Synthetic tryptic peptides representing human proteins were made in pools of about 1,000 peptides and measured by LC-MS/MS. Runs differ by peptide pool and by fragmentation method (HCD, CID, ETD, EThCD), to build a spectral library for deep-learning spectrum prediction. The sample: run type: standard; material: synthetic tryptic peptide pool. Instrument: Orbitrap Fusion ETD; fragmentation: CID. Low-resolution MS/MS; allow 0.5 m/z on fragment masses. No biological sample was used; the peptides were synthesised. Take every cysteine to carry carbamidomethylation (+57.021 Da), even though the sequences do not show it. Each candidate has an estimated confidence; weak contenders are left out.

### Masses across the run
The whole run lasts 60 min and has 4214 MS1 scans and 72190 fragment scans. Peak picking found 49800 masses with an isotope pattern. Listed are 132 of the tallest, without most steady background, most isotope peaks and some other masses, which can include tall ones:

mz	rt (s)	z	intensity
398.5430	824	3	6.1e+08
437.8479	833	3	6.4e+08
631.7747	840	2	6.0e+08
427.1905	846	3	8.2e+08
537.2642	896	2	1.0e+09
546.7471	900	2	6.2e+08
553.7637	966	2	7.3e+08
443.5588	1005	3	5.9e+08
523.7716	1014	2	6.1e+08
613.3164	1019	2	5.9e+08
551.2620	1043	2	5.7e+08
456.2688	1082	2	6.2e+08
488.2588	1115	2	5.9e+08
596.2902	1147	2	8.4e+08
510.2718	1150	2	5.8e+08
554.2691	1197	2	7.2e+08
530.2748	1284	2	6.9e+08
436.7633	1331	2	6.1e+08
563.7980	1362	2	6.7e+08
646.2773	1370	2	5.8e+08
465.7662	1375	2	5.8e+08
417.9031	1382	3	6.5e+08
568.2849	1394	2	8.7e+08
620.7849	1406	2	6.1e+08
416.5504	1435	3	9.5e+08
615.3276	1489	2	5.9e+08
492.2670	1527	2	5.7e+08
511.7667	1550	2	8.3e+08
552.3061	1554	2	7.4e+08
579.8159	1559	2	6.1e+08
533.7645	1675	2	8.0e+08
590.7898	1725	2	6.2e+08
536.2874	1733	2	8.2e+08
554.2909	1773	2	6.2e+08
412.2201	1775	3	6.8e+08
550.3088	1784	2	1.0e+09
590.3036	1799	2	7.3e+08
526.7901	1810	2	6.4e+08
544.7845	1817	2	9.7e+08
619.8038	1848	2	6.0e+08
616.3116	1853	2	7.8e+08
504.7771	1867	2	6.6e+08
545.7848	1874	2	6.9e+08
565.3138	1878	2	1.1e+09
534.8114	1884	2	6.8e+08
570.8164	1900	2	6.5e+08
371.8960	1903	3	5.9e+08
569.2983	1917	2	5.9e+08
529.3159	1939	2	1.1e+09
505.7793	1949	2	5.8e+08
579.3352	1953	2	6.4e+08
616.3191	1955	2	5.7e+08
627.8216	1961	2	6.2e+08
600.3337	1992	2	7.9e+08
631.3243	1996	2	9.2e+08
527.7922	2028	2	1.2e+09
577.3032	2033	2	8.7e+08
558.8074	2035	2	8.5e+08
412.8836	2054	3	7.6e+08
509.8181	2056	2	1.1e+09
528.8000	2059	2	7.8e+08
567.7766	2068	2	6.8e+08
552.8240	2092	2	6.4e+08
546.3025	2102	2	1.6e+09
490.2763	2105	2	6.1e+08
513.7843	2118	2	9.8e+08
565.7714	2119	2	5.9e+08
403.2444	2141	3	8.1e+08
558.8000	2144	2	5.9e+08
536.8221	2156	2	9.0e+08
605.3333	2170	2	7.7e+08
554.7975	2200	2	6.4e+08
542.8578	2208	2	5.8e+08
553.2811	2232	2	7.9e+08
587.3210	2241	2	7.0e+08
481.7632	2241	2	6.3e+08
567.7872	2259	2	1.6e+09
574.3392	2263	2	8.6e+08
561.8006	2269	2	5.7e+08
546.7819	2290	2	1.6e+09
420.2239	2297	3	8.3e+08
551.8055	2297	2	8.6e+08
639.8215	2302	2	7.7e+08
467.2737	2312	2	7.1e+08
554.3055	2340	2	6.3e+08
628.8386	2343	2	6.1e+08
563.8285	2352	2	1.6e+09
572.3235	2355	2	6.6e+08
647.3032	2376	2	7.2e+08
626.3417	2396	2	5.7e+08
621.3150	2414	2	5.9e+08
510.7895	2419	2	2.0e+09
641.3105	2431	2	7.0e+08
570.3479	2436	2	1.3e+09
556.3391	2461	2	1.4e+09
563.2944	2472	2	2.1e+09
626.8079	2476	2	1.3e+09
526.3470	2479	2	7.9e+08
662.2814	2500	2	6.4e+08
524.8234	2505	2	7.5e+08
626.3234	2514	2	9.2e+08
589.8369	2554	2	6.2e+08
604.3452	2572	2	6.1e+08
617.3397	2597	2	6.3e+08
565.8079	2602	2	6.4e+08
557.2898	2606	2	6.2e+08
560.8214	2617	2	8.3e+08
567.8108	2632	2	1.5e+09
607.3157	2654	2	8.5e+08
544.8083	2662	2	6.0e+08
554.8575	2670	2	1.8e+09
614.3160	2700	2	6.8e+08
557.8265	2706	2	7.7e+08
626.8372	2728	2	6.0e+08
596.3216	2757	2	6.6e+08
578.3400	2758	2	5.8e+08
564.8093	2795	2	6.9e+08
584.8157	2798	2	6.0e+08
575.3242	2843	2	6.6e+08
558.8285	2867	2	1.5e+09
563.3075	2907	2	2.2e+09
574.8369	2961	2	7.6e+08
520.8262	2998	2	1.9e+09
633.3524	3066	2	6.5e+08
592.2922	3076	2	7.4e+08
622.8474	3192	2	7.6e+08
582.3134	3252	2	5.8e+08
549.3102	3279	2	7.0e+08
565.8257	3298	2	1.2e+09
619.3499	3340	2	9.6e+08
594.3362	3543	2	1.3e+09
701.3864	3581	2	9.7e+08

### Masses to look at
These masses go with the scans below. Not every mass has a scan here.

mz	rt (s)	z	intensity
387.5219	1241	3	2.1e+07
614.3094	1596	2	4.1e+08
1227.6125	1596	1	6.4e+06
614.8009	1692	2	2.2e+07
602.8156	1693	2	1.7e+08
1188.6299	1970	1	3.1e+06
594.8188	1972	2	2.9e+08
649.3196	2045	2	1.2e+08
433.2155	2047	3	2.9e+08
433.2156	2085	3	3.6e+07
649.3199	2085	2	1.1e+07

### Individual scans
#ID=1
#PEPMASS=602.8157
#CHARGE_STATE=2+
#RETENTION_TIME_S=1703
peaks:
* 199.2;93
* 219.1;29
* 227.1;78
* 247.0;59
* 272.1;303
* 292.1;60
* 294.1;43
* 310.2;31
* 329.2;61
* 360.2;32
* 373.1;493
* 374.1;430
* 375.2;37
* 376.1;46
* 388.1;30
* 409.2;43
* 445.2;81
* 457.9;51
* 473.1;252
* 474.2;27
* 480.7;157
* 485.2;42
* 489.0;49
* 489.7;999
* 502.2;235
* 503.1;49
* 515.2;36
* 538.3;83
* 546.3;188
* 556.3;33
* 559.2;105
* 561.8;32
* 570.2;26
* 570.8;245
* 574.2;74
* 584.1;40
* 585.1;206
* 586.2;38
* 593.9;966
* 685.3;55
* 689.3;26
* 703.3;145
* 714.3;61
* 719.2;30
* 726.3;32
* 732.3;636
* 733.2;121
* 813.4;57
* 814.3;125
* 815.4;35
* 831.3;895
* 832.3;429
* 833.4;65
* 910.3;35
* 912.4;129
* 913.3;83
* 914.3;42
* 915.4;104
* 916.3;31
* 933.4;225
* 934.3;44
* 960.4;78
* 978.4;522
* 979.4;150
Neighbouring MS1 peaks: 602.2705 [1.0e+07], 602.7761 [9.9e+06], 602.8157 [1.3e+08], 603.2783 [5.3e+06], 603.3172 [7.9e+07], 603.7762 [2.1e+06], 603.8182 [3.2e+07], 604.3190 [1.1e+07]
Peak identities:
mz,ion
199.2,a2
227.1,b2
272.1,y2
373.1,y3
445.2,a4
473.1,b4
474.2,b4 isotope
480.7,y8-H2O++
485.2,y4-NH3
489.7,y8++
502.2,y4
503.1,y4 isotope
546.3,y9++
574.2,a5
584.1,b5-H2O
593.9,parent-H2O++
685.3,b6-H2O
703.3,b6
714.3,y6-H2O
732.3,y6
733.2,y6 isotope
813.4,y7-H2O
814.3,b7-H2O or y7-NH3
831.3,y7
915.4,b8-H2O
916.3,b8-H2O isotope
933.4,b8
934.3,b8 isotope
960.4,y8-H2O
978.4,y8
979.4,y8 isotope
First choice: LLM[+15.9949]VETETPR [0.99]

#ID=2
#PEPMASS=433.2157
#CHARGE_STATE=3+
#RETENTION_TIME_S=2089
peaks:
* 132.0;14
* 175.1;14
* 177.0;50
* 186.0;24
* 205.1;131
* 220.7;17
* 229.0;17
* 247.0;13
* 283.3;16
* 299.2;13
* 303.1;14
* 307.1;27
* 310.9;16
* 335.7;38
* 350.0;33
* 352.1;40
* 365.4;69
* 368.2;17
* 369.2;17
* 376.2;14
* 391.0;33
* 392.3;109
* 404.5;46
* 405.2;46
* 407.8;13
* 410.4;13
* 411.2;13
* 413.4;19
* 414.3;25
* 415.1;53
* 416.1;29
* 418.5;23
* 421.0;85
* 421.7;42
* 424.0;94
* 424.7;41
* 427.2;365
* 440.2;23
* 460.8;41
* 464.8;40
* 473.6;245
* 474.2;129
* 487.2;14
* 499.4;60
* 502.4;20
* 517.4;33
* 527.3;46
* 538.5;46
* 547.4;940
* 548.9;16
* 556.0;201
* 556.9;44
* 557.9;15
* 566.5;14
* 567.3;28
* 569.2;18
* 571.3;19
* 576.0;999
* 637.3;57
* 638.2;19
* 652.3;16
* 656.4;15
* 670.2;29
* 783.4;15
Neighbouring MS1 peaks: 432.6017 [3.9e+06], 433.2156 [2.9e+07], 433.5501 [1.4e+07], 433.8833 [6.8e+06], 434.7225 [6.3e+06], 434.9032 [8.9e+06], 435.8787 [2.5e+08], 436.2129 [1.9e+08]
Peak identities:
mz,ion
205.1,b2
335.7,y5++
352.1,b3
392.3,y6++
421.0,b7-H2O++
427.2,parent-H2O+++
440.2,y3
473.6,y7++
547.4,y8++
576.0,y9++
670.2,y5
First choice: FGFYLTEHQR [0.99]

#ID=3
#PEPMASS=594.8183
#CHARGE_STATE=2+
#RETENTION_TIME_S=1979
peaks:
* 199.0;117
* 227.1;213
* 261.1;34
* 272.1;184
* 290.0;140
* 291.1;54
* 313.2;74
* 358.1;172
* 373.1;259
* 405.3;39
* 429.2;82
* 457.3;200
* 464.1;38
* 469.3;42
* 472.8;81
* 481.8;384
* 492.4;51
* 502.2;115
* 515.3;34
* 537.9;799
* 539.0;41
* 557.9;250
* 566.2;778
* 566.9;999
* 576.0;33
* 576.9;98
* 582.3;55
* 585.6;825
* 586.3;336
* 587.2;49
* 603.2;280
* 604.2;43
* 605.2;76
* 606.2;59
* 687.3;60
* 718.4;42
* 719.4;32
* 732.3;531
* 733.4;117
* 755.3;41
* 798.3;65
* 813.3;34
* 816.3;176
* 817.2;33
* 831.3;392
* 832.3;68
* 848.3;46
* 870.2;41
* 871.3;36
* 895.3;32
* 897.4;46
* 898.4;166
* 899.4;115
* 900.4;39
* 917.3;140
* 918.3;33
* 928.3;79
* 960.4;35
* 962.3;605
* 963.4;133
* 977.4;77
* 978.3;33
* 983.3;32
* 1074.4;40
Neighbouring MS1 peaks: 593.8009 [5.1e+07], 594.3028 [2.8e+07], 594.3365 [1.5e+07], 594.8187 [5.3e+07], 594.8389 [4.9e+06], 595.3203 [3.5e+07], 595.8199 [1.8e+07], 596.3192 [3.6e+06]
Compared with scan 1, this peptide measures about 15.99 Da lighter. Shared peaks include that scan's b2, y2, y3, y4, y6 and y7. Moved by the same mass, divided by the ion's charge: scan 1's b4 to 457.3, b6 to 687.3, b8 to 917.3, y8 to 962.3, y8++ to 481.8.
Peak identities:
mz,ion
199.0,a2
227.1,b2
272.1,y2
358.1,b3
373.1,y3
429.2,a4
457.3,b4
472.8,y8-H2O++
481.8,y8++
502.2,y4
585.6,parent-H2O++
603.2,y5
604.2,y5 isotope
687.3,b6
732.3,y6
733.4,y6 isotope
798.3,b7-H2O
813.3,y7-H2O
816.3,b7
817.2,b7 isotope
831.3,y7
832.3,y7 isotope
917.3,b8
918.3,b8 isotope
962.3,y8
963.4,y8 isotope
First choice: LLMVETETPR [0.99]

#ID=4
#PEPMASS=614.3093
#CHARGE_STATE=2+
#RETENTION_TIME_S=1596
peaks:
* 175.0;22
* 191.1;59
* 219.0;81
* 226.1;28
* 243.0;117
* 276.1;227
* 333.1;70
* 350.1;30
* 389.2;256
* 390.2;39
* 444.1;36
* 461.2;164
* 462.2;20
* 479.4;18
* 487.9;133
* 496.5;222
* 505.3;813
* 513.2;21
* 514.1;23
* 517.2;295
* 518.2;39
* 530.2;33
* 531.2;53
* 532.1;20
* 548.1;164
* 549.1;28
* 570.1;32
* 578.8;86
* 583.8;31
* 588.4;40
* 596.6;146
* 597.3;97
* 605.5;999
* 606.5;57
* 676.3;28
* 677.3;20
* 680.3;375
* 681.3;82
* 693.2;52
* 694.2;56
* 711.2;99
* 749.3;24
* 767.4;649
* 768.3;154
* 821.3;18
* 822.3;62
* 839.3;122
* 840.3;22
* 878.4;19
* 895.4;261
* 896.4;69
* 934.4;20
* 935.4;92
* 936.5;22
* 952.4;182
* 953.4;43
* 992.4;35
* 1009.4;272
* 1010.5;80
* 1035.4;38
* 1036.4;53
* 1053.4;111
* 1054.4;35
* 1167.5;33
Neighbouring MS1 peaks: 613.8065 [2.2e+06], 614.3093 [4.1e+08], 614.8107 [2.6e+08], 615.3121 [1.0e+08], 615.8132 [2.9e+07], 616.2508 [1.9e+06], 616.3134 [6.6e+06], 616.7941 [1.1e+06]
Peak identities:
mz,ion
175.0,y1
191.1,a2
219.0,b2
276.1,y2
333.1,b3
389.2,y3
390.2,y3 isotope
444.1,b4-NH3
461.2,b4
462.2,b4 isotope
505.3,y8++
517.2,y4
518.2,y4 isotope
530.2,b5-H2O
531.2,b5-NH3
532.1,b5-NH3 isotope
548.1,b5
549.1,b5 isotope
578.8,y9++
605.5,parent-H2O++
680.3,y5
681.3,y5 isotope
693.2,b6-H2O
694.2,b6-NH3
711.2,b6
749.3,y6-H2O
767.4,y6
768.3,y6 isotope
821.3,b7-H2O
822.3,b7-NH3
839.3,b7
840.3,b7 isotope
878.4,y7-NH3
895.4,y7
896.4,y7 isotope
934.4,b8-H2O
935.4,b8-NH3
936.5,b8-NH3 isotope
952.4,b8
953.4,b8 isotope
992.4,y8-NH3
1009.4,y8
1010.5,y8 isotope
1035.4,b9-H2O
1036.4,b9-NH3
1053.4,b9
1054.4,b9 isotope
First choice: AFNQSYQLTR [0.99]

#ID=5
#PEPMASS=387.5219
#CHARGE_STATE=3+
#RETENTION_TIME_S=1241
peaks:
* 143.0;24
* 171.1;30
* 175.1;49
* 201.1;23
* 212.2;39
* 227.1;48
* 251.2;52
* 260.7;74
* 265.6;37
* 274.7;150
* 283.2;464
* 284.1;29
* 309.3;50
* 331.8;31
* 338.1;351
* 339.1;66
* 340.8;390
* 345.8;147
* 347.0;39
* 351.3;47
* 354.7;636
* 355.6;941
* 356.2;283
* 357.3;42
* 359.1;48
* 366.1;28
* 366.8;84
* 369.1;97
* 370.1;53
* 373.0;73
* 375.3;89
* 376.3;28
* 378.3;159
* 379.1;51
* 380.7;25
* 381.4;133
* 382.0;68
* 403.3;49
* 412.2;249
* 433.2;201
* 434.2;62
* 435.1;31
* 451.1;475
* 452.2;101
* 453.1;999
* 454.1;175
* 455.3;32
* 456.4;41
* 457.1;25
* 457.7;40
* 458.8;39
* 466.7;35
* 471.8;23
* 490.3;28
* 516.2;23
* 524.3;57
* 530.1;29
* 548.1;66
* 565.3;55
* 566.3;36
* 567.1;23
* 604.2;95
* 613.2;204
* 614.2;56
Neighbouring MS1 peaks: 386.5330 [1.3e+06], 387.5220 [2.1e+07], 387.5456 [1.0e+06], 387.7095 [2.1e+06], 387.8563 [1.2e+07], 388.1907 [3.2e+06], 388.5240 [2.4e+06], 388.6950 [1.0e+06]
Peak identities:
mz,ion
175.1,y1
274.7,b5++
338.1,y2 or b3
345.8,b6-H2O++
354.7,b6++
355.6,y5++
412.2,y6++ or b7++
433.2,b4-H2O
434.2,b4-H2O isotope
451.1,b4
452.2,b4 isotope
453.1,y3
454.1,y3 isotope
548.1,b5
613.2,y4
614.2,y4 isotope
First choice: IHSLPCDYR [0.99]

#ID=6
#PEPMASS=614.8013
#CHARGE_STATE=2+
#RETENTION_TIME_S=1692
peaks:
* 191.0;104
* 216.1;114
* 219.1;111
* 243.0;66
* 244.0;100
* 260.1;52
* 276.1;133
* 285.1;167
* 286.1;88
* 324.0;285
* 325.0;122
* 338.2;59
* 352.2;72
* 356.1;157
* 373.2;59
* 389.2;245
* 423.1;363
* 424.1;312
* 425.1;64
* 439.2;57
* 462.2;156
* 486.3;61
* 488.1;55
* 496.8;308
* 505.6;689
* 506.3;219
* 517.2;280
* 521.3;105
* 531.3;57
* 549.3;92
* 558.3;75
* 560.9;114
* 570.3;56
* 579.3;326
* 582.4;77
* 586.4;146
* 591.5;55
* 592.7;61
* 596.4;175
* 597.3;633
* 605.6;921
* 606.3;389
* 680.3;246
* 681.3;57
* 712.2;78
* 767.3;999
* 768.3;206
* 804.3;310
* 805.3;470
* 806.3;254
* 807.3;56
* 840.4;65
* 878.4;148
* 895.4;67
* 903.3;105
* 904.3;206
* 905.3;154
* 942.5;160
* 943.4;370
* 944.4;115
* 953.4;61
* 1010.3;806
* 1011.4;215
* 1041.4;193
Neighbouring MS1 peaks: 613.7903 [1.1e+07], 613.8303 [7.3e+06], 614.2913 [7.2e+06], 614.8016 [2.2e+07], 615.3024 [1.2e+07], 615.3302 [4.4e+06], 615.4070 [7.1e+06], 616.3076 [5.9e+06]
Compared with scan 4, the neutral mass is about 0.98 Da heavier. Recurring here: that scan's y2, y3, y4, y5, y6, y7, y8++ and y9++.
Peak identities:
mz,ion
191.0,a2
219.1,b2
276.1,y2
389.2,y3
439.2,y7-H2O++
462.2,b4
505.6,y8++
517.2,y4
579.3,y9++
605.6,parent-H2O++
680.3,y5
681.3,y5 isotope
712.2,b6
767.3,y6
768.3,y6 isotope
840.4,b7
895.4,y7
953.4,b8
1010.3,y8
1011.4,y8 isotope
First choice: AFN[+0.9840]QSYQLTR [0.95]

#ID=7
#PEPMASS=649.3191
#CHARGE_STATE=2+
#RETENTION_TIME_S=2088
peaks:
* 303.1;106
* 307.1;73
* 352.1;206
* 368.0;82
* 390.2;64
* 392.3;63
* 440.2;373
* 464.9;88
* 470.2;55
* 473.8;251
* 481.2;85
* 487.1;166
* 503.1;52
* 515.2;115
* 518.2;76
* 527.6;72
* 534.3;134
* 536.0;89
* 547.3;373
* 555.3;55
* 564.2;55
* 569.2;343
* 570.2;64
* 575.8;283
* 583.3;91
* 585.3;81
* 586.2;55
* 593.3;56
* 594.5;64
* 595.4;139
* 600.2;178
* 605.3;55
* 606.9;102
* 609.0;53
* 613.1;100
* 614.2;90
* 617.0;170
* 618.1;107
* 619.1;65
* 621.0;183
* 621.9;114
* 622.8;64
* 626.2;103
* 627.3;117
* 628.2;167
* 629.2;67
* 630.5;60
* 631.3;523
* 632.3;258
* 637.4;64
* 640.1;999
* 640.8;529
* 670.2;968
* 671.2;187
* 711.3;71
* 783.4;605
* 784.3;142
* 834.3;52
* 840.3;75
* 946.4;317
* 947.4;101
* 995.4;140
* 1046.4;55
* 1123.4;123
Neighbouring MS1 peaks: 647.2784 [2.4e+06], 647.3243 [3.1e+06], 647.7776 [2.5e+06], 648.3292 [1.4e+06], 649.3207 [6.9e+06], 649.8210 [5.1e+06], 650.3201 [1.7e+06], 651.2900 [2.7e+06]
The same neutral mass as scan 2, at another charge and at about the same time. The peaks in common include that scan's b3, y3, y5, y6++, y7++, y8++ and y9++.
Peak identities:
mz,ion
303.1,y2
352.1,b3
392.3,y6++
440.2,y3
473.8,y7++
487.1,a4
515.2,b4
547.3,y8++
569.2,y4
570.2,y4 isotope
575.8,y9++
600.2,a5
628.2,b5
629.2,b5 isotope
640.1,parent-H2O++
670.2,y5
671.2,y5 isotope
711.3,b6-H2O
783.4,y6
784.3,y6 isotope
840.3,b7-H2O
946.4,y7
947.4,y7 isotope
995.4,b8
1123.4,b9
First choice: FGFYLTEHQR [0.99]

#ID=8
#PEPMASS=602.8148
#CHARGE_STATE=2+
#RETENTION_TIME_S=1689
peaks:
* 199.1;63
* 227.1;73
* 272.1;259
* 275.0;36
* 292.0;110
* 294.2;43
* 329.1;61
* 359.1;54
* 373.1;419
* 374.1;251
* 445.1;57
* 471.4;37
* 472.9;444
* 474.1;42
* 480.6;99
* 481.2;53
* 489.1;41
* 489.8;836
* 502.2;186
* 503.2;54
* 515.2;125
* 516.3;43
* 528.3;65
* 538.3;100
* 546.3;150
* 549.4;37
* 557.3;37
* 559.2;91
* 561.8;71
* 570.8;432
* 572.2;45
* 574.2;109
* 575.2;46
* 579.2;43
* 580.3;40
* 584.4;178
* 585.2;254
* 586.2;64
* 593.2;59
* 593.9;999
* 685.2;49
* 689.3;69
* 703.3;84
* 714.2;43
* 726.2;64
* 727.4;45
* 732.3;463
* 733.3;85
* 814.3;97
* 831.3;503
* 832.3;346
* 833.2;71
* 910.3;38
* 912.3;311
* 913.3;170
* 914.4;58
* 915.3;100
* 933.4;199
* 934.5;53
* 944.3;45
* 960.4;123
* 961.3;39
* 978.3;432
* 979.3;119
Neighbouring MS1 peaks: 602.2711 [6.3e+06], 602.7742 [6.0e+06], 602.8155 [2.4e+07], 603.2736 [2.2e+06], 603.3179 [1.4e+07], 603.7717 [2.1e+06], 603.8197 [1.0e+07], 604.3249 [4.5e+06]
Same precursor as scan 1 and at about the same time. Recurring here: that scan's y2, y3, y4, y6, y7, y8, y8++ and y9++.
Peak identities:
mz,ion
199.1,a2
227.1,b2
272.1,y2
373.1,y3
374.1,b3
445.1,a4
489.8,y8++
502.2,y4
503.2,y4 isotope
546.3,y9++
574.2,a5
585.2,y5-H2O
593.9,parent-H2O++
685.2,b6-H2O
703.3,b6
714.2,y6-H2O
732.3,y6
733.3,y6 isotope
814.3,b7-H2O or y7-NH3
831.3,y7
915.3,b8-H2O
933.4,b8
934.5,b8 isotope
960.4,y8-H2O
978.3,y8
979.3,y8 isotope
First choice: LLM[+15.9949]VETETPR [0.99]

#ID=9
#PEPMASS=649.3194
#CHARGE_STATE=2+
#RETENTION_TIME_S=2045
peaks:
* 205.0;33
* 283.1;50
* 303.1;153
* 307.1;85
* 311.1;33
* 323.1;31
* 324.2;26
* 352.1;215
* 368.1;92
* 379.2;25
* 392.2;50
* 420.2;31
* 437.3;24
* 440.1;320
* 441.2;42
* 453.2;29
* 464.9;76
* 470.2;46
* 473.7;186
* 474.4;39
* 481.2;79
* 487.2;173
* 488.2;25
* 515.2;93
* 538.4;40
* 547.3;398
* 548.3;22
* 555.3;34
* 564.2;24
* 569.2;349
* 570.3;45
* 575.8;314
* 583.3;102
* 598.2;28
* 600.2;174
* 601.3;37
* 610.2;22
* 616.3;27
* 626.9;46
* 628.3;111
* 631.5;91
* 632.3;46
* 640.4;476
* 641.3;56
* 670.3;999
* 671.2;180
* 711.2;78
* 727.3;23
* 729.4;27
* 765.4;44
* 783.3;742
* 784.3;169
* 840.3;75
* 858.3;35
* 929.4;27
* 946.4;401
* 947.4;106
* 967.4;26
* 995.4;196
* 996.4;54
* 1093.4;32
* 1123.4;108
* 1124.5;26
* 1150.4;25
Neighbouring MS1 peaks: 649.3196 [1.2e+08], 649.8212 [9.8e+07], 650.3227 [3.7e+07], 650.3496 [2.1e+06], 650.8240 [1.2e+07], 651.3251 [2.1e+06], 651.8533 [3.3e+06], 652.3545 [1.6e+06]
Same precursor as scan 7. Recurring here: scan 7's y4, y5, y6, y6++, y7, y7++, y8++ and y9++.
Peak identities:
mz,ion
205.0,b2
303.1,y2
352.1,b3
392.2,y6++
440.1,y3
441.2,y3 isotope
473.7,y7++
487.2,a4
515.2,b4
547.3,y8++
569.2,y4
570.3,y4 isotope
575.8,y9++
600.2,a5
610.2,b5-H2O
628.3,b5
640.4,parent-H2O++
670.3,y5
671.2,y5 isotope
711.2,b6-H2O
729.4,b6
765.4,y6-H2O
783.3,y6
784.3,y6 isotope
840.3,b7-H2O
858.3,b7
929.4,y7-NH3
946.4,y7
947.4,y7 isotope
995.4,b8
996.4,b8 isotope
1093.4,y8
1123.4,b9
1124.5,b9 isotope
1150.4,y9
First choice: FGFYLTEHQR [0.99]

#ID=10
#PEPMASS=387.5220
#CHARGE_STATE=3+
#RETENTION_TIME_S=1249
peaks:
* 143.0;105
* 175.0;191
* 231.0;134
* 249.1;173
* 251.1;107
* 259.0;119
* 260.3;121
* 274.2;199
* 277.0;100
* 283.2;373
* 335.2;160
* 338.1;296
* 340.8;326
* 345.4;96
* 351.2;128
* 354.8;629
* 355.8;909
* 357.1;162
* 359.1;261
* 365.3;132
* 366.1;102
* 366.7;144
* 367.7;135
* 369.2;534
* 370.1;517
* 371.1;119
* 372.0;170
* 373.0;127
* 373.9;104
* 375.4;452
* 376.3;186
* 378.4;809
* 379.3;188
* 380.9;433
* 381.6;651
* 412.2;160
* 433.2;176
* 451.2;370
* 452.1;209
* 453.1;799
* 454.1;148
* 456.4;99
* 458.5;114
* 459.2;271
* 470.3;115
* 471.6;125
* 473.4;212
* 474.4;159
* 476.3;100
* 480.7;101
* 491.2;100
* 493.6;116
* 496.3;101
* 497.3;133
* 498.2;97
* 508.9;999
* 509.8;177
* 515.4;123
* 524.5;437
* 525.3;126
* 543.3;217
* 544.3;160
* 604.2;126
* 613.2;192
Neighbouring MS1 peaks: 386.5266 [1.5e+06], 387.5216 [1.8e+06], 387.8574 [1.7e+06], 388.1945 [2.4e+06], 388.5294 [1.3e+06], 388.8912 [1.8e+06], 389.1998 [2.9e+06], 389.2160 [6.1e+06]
Same precursor as scan 5 and at about the same time. Recurring here: that scan's b4, b6++, y1, y3, y4 and y5++.
Peak identities:
mz,ion
175.0,y1
251.1,b2
338.1,y2 or b3
354.8,b6++
355.8,y5++
381.6,parent-H2O+++
412.2,y6++ or b7++
451.2,b4
453.1,y3
454.1,y3 isotope
493.6,b8++
524.5,y8++
613.2,y4
First choice: IHSLPCDYR [0.99]

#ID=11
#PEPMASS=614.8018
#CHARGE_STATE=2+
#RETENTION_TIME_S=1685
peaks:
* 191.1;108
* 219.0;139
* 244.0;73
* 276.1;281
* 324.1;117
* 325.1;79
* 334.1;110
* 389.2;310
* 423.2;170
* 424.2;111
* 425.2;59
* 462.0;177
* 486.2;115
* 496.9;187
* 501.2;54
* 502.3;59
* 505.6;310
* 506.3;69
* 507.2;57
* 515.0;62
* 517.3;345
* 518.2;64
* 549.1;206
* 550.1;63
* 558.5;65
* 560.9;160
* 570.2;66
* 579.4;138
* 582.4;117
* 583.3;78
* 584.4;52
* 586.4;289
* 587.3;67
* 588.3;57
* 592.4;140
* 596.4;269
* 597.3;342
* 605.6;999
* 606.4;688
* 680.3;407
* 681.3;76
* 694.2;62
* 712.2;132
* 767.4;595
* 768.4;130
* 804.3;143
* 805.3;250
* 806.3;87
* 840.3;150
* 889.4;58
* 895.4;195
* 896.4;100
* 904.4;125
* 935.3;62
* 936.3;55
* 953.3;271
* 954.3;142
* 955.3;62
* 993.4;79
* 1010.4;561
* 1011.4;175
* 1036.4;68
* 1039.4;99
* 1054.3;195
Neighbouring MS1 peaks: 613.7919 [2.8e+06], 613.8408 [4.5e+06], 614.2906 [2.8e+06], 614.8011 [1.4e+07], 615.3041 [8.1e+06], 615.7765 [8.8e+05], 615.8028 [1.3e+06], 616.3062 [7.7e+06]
The same precursor as scan 6 and at about the same time. The peaks in common include scan 6's y3, y4, y5, y6, y7, y8, y8++ and y9++.
Peak identities:
mz,ion
191.1,a2
219.0,b2
276.1,y2
334.1,b3
389.2,y3
462.0,b4
505.6,y8++
517.3,y4
518.2,y4 isotope
549.1,b5
550.1,b5 isotope
570.2,y9-H2O++
579.4,y9++
605.6,parent-H2O++
680.3,y5
681.3,y5 isotope
694.2,b6-H2O
712.2,b6
767.4,y6
768.4,y6 isotope
840.3,b7
895.4,y7
896.4,y7 isotope
935.3,b8-H2O
953.3,b8
954.3,b8 isotope
993.4,y8-NH3
1010.4,y8
1011.4,y8 isotope
1036.4,b9-H2O
1054.3,b9
First choice: AFN[+0.9840]QSYQLTR [0.95]

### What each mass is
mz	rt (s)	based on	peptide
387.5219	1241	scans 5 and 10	IHSLPCDYR
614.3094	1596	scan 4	AFNQSYQLTR
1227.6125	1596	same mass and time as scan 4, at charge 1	AFNQSYQLTR
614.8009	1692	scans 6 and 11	AFN[+0.9840]QSYQLTR
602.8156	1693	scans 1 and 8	LLM[+15.9949]VETETPR
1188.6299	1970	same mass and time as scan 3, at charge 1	LLMVETETPR
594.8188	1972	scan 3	LLMVETETPR
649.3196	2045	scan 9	FGFYLTEHQR
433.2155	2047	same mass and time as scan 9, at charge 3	FGFYLTEHQR
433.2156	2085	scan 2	FGFYLTEHQR
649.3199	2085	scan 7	FGFYLTEHQR